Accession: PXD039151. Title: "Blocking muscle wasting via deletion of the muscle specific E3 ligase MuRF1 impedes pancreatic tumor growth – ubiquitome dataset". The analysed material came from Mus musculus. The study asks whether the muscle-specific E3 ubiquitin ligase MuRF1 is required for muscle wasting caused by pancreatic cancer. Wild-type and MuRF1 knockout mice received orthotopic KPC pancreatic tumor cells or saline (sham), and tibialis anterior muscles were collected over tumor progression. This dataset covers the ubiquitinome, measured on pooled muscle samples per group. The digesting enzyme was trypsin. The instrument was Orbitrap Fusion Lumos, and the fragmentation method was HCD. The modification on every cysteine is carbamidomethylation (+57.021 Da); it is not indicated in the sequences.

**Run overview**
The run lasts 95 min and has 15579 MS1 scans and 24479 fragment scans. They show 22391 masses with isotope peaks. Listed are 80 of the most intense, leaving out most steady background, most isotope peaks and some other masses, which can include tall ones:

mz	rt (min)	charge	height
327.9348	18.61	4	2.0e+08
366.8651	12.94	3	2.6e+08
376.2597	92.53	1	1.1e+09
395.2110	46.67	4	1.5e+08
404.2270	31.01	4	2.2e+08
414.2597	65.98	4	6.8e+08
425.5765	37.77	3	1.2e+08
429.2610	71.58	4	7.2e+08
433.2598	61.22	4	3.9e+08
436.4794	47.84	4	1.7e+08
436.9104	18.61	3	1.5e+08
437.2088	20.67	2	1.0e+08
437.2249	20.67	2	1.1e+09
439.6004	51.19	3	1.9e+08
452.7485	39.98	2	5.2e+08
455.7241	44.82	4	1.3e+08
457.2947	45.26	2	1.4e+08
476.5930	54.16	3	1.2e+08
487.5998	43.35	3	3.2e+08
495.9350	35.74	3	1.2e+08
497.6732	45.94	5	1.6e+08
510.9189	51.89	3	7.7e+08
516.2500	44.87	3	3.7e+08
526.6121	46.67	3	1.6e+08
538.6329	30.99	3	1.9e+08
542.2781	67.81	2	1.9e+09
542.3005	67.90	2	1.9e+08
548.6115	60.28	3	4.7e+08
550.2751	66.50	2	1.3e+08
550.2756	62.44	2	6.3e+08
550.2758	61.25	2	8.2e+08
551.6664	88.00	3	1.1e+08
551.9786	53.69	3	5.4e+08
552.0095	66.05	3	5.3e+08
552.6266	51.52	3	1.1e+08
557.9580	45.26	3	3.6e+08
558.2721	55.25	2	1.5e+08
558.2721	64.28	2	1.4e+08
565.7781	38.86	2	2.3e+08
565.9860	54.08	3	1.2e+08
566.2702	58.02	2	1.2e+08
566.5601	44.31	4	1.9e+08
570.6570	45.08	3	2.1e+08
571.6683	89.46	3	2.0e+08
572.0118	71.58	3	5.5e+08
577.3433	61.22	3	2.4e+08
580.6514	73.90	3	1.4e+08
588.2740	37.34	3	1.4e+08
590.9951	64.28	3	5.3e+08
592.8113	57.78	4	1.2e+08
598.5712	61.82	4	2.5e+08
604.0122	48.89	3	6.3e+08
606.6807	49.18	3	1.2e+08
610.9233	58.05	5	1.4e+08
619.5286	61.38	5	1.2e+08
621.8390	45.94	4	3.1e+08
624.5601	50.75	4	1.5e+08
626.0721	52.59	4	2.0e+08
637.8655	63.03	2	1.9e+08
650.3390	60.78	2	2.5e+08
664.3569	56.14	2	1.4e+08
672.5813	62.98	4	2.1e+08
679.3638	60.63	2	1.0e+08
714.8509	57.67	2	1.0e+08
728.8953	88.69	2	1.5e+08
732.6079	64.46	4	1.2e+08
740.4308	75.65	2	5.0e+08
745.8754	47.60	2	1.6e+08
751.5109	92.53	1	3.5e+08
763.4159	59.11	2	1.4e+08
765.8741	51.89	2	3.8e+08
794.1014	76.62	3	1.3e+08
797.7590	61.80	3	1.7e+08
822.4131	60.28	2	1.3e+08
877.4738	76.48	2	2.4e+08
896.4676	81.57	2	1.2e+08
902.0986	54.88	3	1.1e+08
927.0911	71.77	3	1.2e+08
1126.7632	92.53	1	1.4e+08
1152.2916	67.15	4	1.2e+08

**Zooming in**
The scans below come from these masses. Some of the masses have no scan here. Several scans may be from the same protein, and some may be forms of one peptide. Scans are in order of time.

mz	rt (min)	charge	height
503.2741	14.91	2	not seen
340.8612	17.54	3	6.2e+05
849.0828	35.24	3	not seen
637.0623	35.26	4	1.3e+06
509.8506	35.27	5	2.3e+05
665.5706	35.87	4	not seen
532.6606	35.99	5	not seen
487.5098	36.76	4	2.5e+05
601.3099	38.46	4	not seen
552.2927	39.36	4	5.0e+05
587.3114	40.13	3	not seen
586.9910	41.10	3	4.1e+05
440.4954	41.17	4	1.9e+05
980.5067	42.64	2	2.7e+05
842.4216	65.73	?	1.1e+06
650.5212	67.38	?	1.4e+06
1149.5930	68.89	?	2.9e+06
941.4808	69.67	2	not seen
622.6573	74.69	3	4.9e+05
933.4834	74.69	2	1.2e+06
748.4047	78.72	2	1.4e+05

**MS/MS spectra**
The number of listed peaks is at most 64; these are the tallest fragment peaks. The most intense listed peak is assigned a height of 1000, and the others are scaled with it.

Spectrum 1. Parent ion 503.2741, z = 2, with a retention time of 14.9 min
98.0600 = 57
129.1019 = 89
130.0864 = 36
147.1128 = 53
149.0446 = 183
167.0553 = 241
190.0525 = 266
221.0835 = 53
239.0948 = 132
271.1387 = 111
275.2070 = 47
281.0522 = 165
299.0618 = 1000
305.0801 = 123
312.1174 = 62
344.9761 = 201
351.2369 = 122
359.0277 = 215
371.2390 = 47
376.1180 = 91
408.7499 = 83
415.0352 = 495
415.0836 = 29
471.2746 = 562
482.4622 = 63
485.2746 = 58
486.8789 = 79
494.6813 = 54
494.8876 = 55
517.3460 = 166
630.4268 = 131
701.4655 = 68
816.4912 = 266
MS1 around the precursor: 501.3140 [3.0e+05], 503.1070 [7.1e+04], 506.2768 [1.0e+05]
Ion assignments: 129.1019 = y1-H2O; 130.0864 = y1-NH3; 147.1128 = y1; 190.0525 = b1; 275.2070 = y2; 305.0801 = b2; 312.1174 = b3-CH4SO; 351.2369 = y5++; 376.1180 = b3; 408.7499 = y6++; 471.2746 = parent-CH4SO++; 517.3460 = y3; 630.4268 = y4; 701.4655 = y5; 816.4912 = y6
Candidates: {"(ac)-M(ox)DAIK(gg)KK": "fair, 80%", "(ac)-M(ox)DAIKK(gg)K": "speculative, 20%"}
Positional isomers that this scan does not fully resolve.
Source protein: Tropomyosin alpha-1 chain (Tpm1, P58771) (or a close relative)

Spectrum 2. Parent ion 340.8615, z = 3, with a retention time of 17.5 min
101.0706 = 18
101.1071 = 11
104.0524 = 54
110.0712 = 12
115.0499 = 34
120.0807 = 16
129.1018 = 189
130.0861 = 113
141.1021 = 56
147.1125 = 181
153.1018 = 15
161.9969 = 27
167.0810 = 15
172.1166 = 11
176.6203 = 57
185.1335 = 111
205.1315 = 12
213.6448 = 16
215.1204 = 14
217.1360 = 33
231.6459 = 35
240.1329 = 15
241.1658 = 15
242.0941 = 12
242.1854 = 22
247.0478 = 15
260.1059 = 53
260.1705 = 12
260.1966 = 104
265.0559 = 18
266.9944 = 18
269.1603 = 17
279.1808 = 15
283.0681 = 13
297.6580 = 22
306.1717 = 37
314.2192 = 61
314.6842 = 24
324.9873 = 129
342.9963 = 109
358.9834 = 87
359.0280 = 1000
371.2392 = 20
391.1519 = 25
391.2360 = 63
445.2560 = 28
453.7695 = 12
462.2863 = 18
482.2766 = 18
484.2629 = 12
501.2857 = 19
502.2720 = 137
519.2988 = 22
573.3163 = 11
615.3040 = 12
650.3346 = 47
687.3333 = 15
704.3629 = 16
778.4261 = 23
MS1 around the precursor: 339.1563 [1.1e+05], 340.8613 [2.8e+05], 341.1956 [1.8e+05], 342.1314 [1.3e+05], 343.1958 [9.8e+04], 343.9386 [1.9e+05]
Ion assignments: 101.0706 = immonium Q; 101.1071 = immonium K; 104.0524 = immonium M; 129.1018 = y1-H2O; 130.0861 = y1-NH3; 147.1125 = y1; 242.1854 = y2-H2O; 260.1966 = y2; 371.2392 = b2; 391.2360 = y3; 501.2857 = y4-H2O; 519.2988 = y4; 650.3346 = y5; 778.4261 = y6
Candidates: {"K(gg)KMQMLK": "good, 90%", "KK(gg)MQMLK": "speculative, 5%"}
Positional isomers that this scan does not fully resolve.
Source protein: Tropomyosin alpha-1 chain (Tpm1, P58771) (or a close relative)

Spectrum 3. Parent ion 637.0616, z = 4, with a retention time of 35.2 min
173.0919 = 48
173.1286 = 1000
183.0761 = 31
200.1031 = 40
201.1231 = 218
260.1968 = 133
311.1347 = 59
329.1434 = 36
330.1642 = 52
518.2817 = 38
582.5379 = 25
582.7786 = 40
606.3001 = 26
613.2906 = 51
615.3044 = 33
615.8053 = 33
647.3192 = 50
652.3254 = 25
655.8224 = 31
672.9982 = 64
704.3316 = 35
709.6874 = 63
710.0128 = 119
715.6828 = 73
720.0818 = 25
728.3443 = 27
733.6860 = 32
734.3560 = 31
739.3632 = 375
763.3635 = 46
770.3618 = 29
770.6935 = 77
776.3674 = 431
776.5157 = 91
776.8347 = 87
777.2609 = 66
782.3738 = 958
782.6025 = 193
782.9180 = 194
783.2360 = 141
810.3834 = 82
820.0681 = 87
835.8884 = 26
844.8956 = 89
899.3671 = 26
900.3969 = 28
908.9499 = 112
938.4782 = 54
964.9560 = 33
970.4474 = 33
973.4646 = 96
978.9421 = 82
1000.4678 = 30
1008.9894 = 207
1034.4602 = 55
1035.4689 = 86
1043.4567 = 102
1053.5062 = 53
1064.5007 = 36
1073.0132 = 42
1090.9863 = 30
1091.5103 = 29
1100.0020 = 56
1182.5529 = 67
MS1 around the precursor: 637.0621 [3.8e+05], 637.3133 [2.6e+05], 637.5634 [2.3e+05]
Ion assignments: 173.1286 = a2; 200.1031 = internal AQ; 201.1231 = b2; 260.1968 = y2; 311.1347 = internal EAQ-H2O; 329.1434 = internal EAQ; 330.1642 = b3; 518.2817 = y4; 582.7786 = y9-H2O++; 606.3001 = y14+++; 615.3044 = y20++++; 647.3192 = y5; 655.8224 = y10++; 672.9982 = y16+++; 715.6828 = y17+++; 739.3632 = y18+++; 763.3635 = y12++; 782.3738 = y19+++; 810.3834 = y6; 820.0681 = y20+++; 835.8884 = y13-H2O++; 844.8956 = y13++; 908.9499 = y14++; 938.4782 = y7; 964.9560 = y15-NH3++; 973.4646 = y15++; 1000.4678 = y16-NH3++; 1008.9894 = y16++; 1053.5062 = y8; 1064.5007 = y17-NH3++; 1073.0132 = y17++; 1182.5529 = y9
Candidates: {"SLEAQAEKYSQKEDKYEEEIK": "firm, 99%"}
Source protein: Tropomyosin alpha-1 chain (Tpm1, P58771) (or a close relative)

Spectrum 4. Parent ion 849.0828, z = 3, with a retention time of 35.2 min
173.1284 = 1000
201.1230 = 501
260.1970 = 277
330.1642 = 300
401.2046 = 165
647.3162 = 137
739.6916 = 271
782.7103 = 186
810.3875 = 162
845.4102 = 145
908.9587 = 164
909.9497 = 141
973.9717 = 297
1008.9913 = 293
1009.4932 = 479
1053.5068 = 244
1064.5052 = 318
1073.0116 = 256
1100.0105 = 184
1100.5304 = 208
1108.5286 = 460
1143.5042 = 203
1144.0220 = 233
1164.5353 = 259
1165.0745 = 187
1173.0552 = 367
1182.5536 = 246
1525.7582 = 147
Same neutral mass as scan 3, in a different charge state and at about the same time. Recurring here: that scan's y2, y5, y6, y8, y9, y14++, y16++ and y17++.
Ion assignments: 173.1284 = a2; 201.1230 = b2; 260.1970 = y2; 330.1642 = b3; 401.2046 = b4; 647.3162 = y5; 810.3875 = y6; 908.9587 = y14++; 1008.9913 = y16++; 1009.4932 = y16++ iso1; 1053.5068 = y8; 1064.5052 = y17-NH3++; 1073.0116 = y17++; 1100.0105 = y18-NH3++; 1108.5286 = y18++; 1143.5042 = b19++; 1164.5353 = y9-H2O; 1173.0552 = y19++; 1182.5536 = y9; 1525.7582 = y12
Candidates: {"SLEAQAEKYSQKEDKYEEEIK": "firm, 99%"}
Source protein: Tropomyosin alpha-1 chain (Tpm1, P58771) (or a close relative)

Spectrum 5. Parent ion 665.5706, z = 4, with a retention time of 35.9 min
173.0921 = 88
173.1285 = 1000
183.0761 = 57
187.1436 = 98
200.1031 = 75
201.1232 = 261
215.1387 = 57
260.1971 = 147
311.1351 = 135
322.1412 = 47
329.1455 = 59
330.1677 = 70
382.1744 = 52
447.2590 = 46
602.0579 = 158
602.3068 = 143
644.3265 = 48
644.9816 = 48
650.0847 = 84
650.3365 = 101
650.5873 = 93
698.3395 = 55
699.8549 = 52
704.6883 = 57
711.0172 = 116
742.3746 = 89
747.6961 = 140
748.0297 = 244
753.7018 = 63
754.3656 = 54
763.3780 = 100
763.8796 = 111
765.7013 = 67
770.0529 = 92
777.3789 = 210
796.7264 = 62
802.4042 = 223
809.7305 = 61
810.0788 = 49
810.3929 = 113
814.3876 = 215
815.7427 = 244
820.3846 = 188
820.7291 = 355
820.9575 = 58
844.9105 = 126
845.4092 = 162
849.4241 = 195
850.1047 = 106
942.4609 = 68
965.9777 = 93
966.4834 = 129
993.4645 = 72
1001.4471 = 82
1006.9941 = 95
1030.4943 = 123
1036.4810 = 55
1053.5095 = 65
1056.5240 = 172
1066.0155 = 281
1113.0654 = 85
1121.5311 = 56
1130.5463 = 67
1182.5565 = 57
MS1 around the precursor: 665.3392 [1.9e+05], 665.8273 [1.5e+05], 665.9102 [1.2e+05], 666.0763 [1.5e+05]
Relative to scan 4, this peptide measures about 114.03 Da heavier. Recurring here: that scan's b2, b3, y2, y6, y8 and y9. Shifted by that mass, divided by the ion's charge: that scan's y14++ to 965.9777, y16++ to 1066.0155.
Ion assignments: 173.1285 = a2; 200.1031 = internal AQ; 201.1232 = b2; 260.1971 = y2; 311.1351 = internal EAQ-H2O; 329.1455 = internal EAQ; 330.1677 = b3; 644.3265 = y14+++; 711.0172 = y16+++; 753.7018 = y17+++; 754.3656 = y12-H2O++; 763.3780 = y12++; 763.8796 = y12++ iso1; 777.3789 = y18+++; 810.3929 = y6; 820.3846 = y19+++; 844.9105 = y13++; 845.4092 = y13++ iso1; 965.9777 = y14++; 966.4834 = y14++ iso1; 1006.9941 = b16++; 1030.4943 = y15++; 1036.4810 = y8-NH3; 1053.5095 = y8; 1066.0155 = y16++; 1121.5311 = y17-NH3++; 1182.5565 = y9
Candidates: {"SLEAQAEK(gg)YSQKEDKYEEEIK": "good, 90%"}
Source protein: Tropomyosin alpha-1 chain (Tpm1, P58771) (or a close relative)

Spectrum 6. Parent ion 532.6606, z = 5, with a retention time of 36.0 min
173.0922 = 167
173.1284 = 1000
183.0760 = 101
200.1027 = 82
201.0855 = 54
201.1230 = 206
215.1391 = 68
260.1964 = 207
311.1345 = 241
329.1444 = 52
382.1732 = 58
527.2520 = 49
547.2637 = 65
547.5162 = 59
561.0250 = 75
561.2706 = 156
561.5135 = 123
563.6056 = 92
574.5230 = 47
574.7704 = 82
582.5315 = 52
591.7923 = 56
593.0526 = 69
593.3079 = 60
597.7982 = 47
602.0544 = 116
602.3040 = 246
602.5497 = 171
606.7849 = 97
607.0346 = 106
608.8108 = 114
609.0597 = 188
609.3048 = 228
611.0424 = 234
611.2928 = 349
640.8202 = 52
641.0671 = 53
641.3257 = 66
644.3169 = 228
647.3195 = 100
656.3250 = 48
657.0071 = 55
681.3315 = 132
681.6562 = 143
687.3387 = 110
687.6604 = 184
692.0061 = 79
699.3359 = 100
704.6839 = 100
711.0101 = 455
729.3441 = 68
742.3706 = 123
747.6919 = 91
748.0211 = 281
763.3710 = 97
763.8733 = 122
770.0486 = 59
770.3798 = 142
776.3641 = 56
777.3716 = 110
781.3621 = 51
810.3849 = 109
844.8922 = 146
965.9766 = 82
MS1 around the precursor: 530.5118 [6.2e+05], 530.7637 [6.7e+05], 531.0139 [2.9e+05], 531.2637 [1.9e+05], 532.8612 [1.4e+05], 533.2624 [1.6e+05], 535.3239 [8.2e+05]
The same neutral mass as scan 5, in a different charge state and at about the same time. Shared peaks include that scan's y2, y6, y12++, y13++, y14++, y14+++, y16+++ and y18+++.
Ion assignments: 173.1284 = a2; 201.1230 = b2; 260.1964 = y2; 311.1345 = internal EAQ-H2O; 329.1444 = internal EAQ; 527.2520 = y8++; 563.6056 = y13+++; 611.2928 = b10++; 644.3169 = y14+++; 647.3195 = y5; 687.3387 = y15+++; 711.0101 = y16+++; 729.3441 = b7; 763.3710 = y12++; 763.8733 = y12++ iso1; 777.3716 = y18+++; 810.3849 = y6; 844.8922 = y13++; 965.9766 = y14++
Candidates: {"SLEAQAEK(gg)YSQKEDKYEEEIK": "firm, 98%"}
Source protein: Tropomyosin alpha-1 chain (Tpm1, P58771) (or a close relative)

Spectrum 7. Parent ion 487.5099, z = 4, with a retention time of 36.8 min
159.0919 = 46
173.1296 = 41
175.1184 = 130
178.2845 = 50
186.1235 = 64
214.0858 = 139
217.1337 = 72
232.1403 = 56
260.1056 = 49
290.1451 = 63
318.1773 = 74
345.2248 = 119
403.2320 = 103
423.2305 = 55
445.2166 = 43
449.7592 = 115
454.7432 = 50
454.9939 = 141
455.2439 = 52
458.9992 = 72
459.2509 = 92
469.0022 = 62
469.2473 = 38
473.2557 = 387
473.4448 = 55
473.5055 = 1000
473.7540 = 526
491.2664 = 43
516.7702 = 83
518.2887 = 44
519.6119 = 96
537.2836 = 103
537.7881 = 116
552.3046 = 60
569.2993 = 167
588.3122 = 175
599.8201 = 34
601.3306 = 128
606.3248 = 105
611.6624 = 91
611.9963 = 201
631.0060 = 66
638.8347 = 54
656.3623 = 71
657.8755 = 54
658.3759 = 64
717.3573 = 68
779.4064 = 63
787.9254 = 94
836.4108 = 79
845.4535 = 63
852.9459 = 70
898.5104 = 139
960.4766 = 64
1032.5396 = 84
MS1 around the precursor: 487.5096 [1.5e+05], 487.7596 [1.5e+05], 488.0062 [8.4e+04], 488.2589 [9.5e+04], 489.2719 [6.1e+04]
Ion assignments: 175.1184 = y1; 290.1451 = y2; 403.2320 = y3; 423.2305 = y7++; 537.2836 = y9++; 537.7881 = y9++ iso1; 588.3122 = y5; 601.3306 = y10++; 657.8755 = y11++; 658.3759 = y11++ iso1; 717.3573 = y6; 845.4535 = y7; 852.9459 = y14++; 960.4766 = y8
Candidates: {"K(gg)MQMLKLDKENAIDR": "tentative, 50%", "K(gg)MQMLKLDKENALDR": "tentative, 50%"}
Leucine and isoleucine cannot be told apart here.
Source protein: Tropomyosin alpha-1 chain (Tpm1, P58771) (or a close relative)

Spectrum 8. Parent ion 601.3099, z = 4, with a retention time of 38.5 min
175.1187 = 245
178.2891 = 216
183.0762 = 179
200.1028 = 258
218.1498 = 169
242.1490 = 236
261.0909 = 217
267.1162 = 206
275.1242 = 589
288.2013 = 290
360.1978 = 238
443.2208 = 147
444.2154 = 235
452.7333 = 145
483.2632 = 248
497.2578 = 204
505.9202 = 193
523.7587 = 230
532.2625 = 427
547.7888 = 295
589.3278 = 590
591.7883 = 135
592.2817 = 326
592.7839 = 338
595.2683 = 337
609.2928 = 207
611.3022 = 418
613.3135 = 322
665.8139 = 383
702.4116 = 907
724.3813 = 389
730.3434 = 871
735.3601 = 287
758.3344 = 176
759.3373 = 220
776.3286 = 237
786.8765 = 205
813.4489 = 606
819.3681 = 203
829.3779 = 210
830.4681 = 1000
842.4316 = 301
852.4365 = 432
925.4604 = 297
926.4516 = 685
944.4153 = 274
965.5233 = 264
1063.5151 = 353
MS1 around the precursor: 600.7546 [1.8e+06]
Ion assignments: 183.0762 = b2-NH3; 200.1028 = b2; 218.1498 = y2; 443.2208 = b4; 444.2154 = b11+++; 589.3278 = y4; 592.7839 = b10-H2O++; 665.8139 = b11++; 702.4116 = y5; 730.3434 = b12++; 786.8765 = b13++; 813.4489 = y6-NH3; 830.4681 = y6
Candidates: {"AQKDEEKMEIQEIQLK(gg)EAK": "good, 90%"}
Source protein: Tropomyosin alpha-1 chain (Tpm1, P58771)

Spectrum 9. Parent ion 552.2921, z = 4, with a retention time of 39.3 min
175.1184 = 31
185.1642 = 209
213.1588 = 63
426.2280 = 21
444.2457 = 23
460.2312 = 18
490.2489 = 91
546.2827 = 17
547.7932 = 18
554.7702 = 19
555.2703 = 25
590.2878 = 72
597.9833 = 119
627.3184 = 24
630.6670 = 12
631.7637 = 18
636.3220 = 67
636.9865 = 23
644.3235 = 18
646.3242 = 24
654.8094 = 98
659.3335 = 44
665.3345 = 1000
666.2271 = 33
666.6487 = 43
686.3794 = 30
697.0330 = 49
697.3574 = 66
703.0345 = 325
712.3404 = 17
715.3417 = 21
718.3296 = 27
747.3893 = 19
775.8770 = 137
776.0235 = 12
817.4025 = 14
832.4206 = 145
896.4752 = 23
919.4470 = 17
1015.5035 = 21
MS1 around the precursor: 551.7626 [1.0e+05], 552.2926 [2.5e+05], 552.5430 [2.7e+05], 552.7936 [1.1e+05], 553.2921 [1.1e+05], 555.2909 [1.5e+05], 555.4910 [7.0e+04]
Ion assignments: 175.1184 = y1; 185.1642 = a2; 213.1588 = b2; 444.2457 = internal LSDK; 490.2489 = y8++; 554.7702 = y9++; 555.2703 = y9++ iso1; 590.2878 = y10++; 597.9833 = y14+++; 636.3220 = y15+++; 654.8094 = y11++; 665.3345 = y16+++; 703.0345 = y17+++; 775.8770 = y12++; 832.4206 = y13++; 896.4752 = y14++
Candidates: {"VLSDKLK(gg)EAETRAEFAER": "firm, 99%"}
Source protein: Tropomyosin alpha-1 chain (Tpm1, P58771)

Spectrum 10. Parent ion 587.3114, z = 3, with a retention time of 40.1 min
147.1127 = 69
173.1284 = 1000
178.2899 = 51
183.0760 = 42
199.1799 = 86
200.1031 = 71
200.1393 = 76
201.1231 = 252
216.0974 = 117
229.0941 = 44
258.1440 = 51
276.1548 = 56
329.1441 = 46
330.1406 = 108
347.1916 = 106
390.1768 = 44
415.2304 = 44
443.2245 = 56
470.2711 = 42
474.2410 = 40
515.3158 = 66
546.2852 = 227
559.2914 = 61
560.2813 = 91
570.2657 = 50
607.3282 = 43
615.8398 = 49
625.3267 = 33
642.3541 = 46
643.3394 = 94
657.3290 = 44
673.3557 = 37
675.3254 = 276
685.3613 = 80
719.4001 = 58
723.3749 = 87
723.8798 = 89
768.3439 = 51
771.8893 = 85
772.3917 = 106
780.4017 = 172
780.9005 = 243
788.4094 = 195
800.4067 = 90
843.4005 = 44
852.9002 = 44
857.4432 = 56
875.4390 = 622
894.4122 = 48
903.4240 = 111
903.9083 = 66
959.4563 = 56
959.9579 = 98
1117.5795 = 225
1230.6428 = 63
Ion assignments: 147.1127 = y1; 173.1284 = a2; 200.1031 = internal AQ; 201.1231 = b2; 216.0974 = internal TN; 229.0941 = internal NN; 258.1440 = y2-H2O; 276.1548 = y2; 329.1441 = internal EAQ; 330.1406 = internal TNN; 347.1916 = y3; 443.2245 = internal TNNL; 470.2711 = internal NLK(gg); 546.2852 = y5; 559.2914 = y9++; 607.3282 = y10-NH3++; 615.8398 = y10++; 625.3267 = b6-H2O; 643.3394 = b6; 675.3254 = y6; 771.8893 = y13-NH3++; 772.3917 = y13-NH3++ iso1; 780.4017 = y13++; 780.9005 = y13++ iso1; 788.4094 = y7; 857.4432 = y8-H2O; 875.4390 = y8; 1117.5795 = y9
Candidates: {"TVTNNLK(gg)SLEAQAEK": "firm, 99%"}
Source protein: Tropomyosin alpha-1 chain (Tpm1, P58771)

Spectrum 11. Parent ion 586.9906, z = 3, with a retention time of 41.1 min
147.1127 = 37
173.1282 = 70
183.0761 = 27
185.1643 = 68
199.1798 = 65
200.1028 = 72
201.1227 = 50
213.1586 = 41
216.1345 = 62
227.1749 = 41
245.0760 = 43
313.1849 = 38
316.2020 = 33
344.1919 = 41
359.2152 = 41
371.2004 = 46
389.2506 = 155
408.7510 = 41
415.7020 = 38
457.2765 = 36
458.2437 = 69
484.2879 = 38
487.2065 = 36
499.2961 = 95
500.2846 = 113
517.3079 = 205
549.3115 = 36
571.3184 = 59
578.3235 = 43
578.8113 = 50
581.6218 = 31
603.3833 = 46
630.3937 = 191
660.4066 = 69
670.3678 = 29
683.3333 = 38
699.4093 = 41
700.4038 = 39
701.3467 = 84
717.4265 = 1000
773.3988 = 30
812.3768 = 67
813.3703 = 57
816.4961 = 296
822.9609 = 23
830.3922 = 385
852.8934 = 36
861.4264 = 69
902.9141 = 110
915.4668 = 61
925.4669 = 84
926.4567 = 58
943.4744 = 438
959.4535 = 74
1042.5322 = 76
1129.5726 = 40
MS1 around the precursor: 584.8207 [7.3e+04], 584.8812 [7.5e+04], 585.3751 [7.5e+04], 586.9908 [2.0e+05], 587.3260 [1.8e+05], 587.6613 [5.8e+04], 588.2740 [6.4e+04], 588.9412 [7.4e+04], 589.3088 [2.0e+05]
Ion assignments: 147.1127 = y1; 173.1282 = internal SL-CO; 185.1643 = internal LV-CO; 201.1227 = internal SL; 213.1586 = internal LV; 216.1345 = b2; 245.0760 = internal ED; 316.2020 = a3; 344.1919 = b3; 359.2152 = y5++; 389.2506 = y2; 408.7510 = y6++; 415.7020 = b7++; 457.2765 = b4; 484.2879 = internal LQK(gg); 487.2065 = internal LEDE; 499.2961 = y3-H2O; 500.2846 = y3-NH3; 517.3079 = y3; 571.3184 = internal SLQK(gg); 578.3235 = y9-H2O++; 578.8113 = y9-NH3++; 630.3937 = y4; 683.3333 = b6-H2O; 699.4093 = y5-H2O; 700.4038 = y5-NH3; 701.3467 = b6; 717.4265 = y5; 812.3768 = b7-H2O; 813.3703 = b7-NH3; 816.4961 = y6; 830.3922 = b7; 925.4669 = b8-H2O; 943.4744 = b8; 1042.5322 = b9; 1129.5726 = b10
Candidates: {"SKQLEDELVSLQK(gg)K": "good, 95%"}
Source protein: Tropomyosin alpha-1 chain (Tpm1, P58771)

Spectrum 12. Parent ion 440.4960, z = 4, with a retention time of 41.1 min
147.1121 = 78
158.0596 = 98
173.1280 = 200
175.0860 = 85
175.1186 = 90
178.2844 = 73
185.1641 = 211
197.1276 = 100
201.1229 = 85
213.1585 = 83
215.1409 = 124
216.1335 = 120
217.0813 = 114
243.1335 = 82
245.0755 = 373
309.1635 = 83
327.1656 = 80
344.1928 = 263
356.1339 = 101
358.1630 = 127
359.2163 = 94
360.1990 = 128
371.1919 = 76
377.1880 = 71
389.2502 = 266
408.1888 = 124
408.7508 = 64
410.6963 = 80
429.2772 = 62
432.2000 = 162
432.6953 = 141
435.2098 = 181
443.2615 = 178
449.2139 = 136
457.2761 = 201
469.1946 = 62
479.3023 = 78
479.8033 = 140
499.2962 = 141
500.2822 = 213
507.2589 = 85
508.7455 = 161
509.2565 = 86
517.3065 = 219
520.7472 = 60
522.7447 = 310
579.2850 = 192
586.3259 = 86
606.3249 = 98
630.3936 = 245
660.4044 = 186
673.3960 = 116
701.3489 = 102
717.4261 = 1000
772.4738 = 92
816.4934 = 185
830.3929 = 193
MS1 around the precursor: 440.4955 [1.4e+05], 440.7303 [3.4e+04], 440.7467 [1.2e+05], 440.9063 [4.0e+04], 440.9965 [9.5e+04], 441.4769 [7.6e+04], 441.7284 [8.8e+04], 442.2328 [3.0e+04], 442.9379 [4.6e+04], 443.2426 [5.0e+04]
Same neutral mass as scan 11, in a different charge state and at about the same time. Recurring here: scan 11's y1, y2, y3, y4, y5, y5++, y6 and y6++.
Ion assignments: 147.1121 = y1; 216.1335 = b2; 327.1656 = b3-NH3; 344.1928 = b3; 358.1630 = internal LED; 359.2163 = y5++; 371.1919 = internal QLE; 389.2502 = y2; 408.7508 = y6++; 457.2761 = b4; 499.2962 = y3-H2O; 500.2822 = y3-NH3; 517.3065 = y3; 586.3259 = b5; 630.3936 = y4; 701.3489 = b6; 717.4261 = y5; 816.4934 = y6; 830.3929 = b7
Candidates: {"SKQLEDELVSLQK(gg)K": "firm, 99%"}
Source protein: Tropomyosin alpha-1 chain (Tpm1, P58771)

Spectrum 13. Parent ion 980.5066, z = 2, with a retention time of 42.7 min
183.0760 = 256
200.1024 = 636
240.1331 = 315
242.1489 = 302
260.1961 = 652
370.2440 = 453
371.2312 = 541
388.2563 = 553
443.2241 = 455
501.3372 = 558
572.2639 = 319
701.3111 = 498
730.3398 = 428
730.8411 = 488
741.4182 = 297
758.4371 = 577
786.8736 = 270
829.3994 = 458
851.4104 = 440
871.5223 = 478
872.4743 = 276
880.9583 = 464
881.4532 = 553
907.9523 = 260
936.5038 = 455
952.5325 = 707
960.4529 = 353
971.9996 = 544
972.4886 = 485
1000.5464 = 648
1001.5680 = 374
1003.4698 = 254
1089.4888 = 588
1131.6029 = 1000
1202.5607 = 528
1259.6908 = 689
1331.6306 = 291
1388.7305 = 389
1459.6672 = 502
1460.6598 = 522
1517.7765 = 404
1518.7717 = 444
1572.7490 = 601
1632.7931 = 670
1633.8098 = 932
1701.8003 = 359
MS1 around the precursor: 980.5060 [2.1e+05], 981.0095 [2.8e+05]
Compared with scan 8, this peptide measures about 442.21 Da lighter. The peaks in common include scan 8's b2, b4, b12++ and b13++. Moved by the same mass: scan 8's y5 to 260.1961 (y2 here), y6 to 388.2563 (y3 here).
Ion assignments: 183.0760 = b2-NH3; 200.1024 = b2; 242.1489 = internal IQ; 260.1961 = y2; 370.2440 = y3-H2O; 371.2312 = y3-NH3; 388.2563 = y3; 443.2241 = b4; 501.3372 = y4; 572.2639 = b5; 701.3111 = b6; 730.3398 = b12++; 730.8411 = b12++ iso1; 741.4182 = y6-NH3; 758.4371 = y6; 786.8736 = b13++; 829.3994 = b7; 871.5223 = y7; 880.9583 = y14++; 881.4532 = y14++ iso1; 960.4529 = b8; 971.9996 = parent-NH3++; 1089.4888 = b9; 1131.6029 = y9; 1202.5607 = b10; 1259.6908 = y10; 1388.7305 = y11; 1459.6672 = b12; 1460.6598 = b12 iso1; 1517.7765 = y12; 1518.7717 = y12 iso1; 1572.7490 = b13; 1632.7931 = y13; 1633.8098 = y13 iso1
Candidates: {"AQKDEEKMEIQEIQLK": "firm, 99%"}
Source protein: Tropomyosin alpha-1 chain (Tpm1, P58771)

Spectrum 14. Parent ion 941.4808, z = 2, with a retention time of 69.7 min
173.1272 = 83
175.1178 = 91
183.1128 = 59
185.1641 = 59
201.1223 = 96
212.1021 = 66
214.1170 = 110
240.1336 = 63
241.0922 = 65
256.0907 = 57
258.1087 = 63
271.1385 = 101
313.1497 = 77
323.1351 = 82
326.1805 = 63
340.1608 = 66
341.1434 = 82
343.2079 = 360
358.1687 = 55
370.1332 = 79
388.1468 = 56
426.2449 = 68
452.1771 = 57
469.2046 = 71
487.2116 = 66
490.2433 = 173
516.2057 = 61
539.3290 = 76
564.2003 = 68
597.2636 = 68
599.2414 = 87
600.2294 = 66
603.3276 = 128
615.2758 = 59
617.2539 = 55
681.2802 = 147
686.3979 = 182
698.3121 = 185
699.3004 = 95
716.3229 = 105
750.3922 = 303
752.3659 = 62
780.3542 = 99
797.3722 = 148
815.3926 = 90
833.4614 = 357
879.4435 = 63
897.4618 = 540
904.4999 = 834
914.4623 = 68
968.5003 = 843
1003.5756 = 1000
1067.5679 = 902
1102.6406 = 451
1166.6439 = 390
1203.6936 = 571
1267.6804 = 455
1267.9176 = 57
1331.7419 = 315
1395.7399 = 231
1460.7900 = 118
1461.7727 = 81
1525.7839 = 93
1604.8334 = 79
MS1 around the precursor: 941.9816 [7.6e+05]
Ion assignments: 173.1272 = internal TV-CO; 175.1178 = y1; 183.1128 = internal TV-H2O; 201.1223 = internal TV; 214.1170 = b2; 258.1087 = internal EQ; 271.1385 = b3; 326.1805 = y3-NH3; 340.1608 = b4-H2O; 341.1434 = b4-NH3; 343.2079 = y3; 358.1687 = b4; 388.1468 = internal NGSE; 426.2449 = y4-CH4SO; 469.2046 = b5-H2O; 487.2116 = b5; 490.2433 = y4; 539.3290 = y5-CH4SO; 597.2636 = b6-H2O; 603.3276 = y5; 615.2758 = b6; 686.3979 = y6-CH4SO; 698.3121 = b7-H2O; 699.3004 = b7-NH3; 716.3229 = b7; 750.3922 = y6; 797.3722 = b8-H2O; 815.3926 = b8; 833.4614 = y7-CH4SO; 897.4618 = y7; 904.4999 = y8-CH4SO; 914.4623 = b9; 968.5003 = y8; 1003.5756 = y9-CH4SO; 1067.5679 = y9; 1102.6406 = y10-CH4SO; 1166.6439 = y10; 1267.6804 = y11; 1331.7419 = y12-CH4SO; 1395.7399 = y12; 1460.7900 = y13-CH4SO; 1604.8334 = y15-CH4SO
Candidates: {"VNGSEQTVVAFFIM(ox)PAR": "firm, 99%"}
Source protein: Glycogen [starch] synthase, muscle (Gys1, Q9Z1E4)

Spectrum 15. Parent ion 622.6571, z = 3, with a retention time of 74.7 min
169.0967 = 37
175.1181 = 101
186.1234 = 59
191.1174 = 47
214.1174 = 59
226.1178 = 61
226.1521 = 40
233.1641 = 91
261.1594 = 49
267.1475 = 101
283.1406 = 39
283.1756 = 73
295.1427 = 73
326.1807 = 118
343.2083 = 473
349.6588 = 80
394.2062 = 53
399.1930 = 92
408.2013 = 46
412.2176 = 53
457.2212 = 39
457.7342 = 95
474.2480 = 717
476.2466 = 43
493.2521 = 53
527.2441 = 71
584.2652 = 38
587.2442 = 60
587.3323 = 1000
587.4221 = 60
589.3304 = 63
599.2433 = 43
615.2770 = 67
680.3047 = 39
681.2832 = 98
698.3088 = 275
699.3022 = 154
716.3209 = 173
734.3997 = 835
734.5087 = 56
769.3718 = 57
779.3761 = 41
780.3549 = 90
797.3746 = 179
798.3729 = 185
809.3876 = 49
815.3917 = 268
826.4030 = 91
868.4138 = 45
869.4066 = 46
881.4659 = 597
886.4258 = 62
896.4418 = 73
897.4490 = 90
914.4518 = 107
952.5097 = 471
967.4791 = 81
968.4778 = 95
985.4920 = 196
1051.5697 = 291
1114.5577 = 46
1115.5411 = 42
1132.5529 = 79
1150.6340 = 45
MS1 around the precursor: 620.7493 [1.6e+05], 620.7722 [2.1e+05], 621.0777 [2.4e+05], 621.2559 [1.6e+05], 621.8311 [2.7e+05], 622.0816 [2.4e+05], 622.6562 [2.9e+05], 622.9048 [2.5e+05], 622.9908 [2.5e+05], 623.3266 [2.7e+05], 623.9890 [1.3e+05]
Against scan 14, the neutral mass is about 16.00 Da lighter. Shared peaks include that scan's b2, b6, b7, b8, b9, y1 and y3. Moved by the same mass: that scan's y4 to 474.2480, y5 to 587.3323, y6 to 734.3997, y7 to 881.4659, y8 to 952.5097.
Ion assignments: 169.0967 = internal PA; 175.1181 = y1; 186.1234 = a2; 214.1174 = b2; 233.1641 = internal FI-CO; 261.1594 = internal FI; 267.1475 = internal FF-CO; 295.1427 = internal FF; 326.1807 = y3-NH3; 343.2083 = y3; 457.2212 = y4-NH3; 474.2480 = y4; 587.3323 = y5; 615.2770 = b6; 698.3088 = b7-H2O; 699.3022 = b7-NH3; 716.3209 = b7; 734.3997 = y6; 797.3746 = b8-H2O; 798.3729 = b8-NH3; 815.3917 = b8; 881.4659 = y7; 896.4418 = b9-H2O; 914.4518 = b9; 952.5097 = y8; 967.4791 = b10-H2O; 968.4778 = b10-NH3; 985.4920 = b10; 1051.5697 = y9; 1114.5577 = b11-H2O; 1115.5411 = b11-NH3; 1132.5529 = b11; 1150.6340 = y10
Candidates: {"VNGSEQTVVAFFIMPAR": "firm, 99%"}
Source protein: Glycogen [starch] synthase, muscle (Gys1, Q9Z1E4)

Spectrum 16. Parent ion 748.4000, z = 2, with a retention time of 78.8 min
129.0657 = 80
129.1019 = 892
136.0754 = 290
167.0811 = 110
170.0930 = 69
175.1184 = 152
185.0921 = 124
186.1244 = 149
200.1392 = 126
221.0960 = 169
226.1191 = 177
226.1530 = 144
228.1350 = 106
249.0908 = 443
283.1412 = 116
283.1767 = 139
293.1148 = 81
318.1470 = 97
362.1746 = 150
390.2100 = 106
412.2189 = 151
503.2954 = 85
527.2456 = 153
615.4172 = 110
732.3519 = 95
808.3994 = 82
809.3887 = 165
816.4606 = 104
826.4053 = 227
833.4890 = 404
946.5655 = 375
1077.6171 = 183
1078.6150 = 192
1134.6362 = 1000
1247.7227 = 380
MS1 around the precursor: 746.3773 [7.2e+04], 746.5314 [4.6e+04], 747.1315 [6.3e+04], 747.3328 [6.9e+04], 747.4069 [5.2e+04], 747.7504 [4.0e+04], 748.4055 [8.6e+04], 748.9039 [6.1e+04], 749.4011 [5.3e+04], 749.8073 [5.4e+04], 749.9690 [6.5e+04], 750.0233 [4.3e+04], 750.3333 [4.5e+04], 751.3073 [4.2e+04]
Ion assignments: no ion series assigned
Candidates: not identified

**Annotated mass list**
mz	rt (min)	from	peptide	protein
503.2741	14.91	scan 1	(ac)-M(ox)DAIK(gg)KK (site uncertain)	Tpm1 (or a close relative)
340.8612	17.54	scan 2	K(gg)KMQMLK (site uncertain)	Tpm1 (or a close relative)
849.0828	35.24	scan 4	SLEAQAEKYSQKEDKYEEEIK	Tpm1 (or a close relative)
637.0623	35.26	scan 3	SLEAQAEKYSQKEDKYEEEIK	Tpm1 (or a close relative)
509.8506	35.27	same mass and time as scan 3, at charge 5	SLEAQAEKYSQKEDKYEEEIK	Tpm1 (or a close relative)
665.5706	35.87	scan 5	SLEAQAEK(gg)YSQKEDKYEEEIK	Tpm1 (or a close relative)
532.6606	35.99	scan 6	SLEAQAEK(gg)YSQKEDKYEEEIK	Tpm1 (or a close relative)
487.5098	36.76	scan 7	K(gg)MQMLKLDKENAIDR (I or L uncertain)	Tpm1 (or a close relative)
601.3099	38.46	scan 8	AQKDEEKMEIQEIQLK(gg)EAK	Tpm1
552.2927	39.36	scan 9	VLSDKLK(gg)EAETRAEFAER	Tpm1
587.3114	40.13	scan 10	TVTNNLK(gg)SLEAQAEK	Tpm1
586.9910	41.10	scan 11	SKQLEDELVSLQK(gg)K	Tpm1
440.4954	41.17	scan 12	SKQLEDELVSLQK(gg)K	Tpm1
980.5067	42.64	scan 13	AQKDEEKMEIQEIQLK	Tpm1
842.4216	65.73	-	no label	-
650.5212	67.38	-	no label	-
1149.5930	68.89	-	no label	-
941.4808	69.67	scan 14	VNGSEQTVVAFFIM(ox)PAR	Gys1
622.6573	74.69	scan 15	VNGSEQTVVAFFIMPAR	Gys1
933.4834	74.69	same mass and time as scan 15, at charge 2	VNGSEQTVVAFFIMPAR	Gys1
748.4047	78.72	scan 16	no label	-

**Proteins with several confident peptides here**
- Scans 1, 2, 3, 4, 5, 6, 7, 8, 9, 10, 11, 12 and 13: 9 peptides of Tropomyosin alpha-1 chain (Tpm1, P58771). These scans cover residues 1-21, 36-49, 134-152 and 199-244 of its 284 residues. 4 of the peptides could also come from a close relative.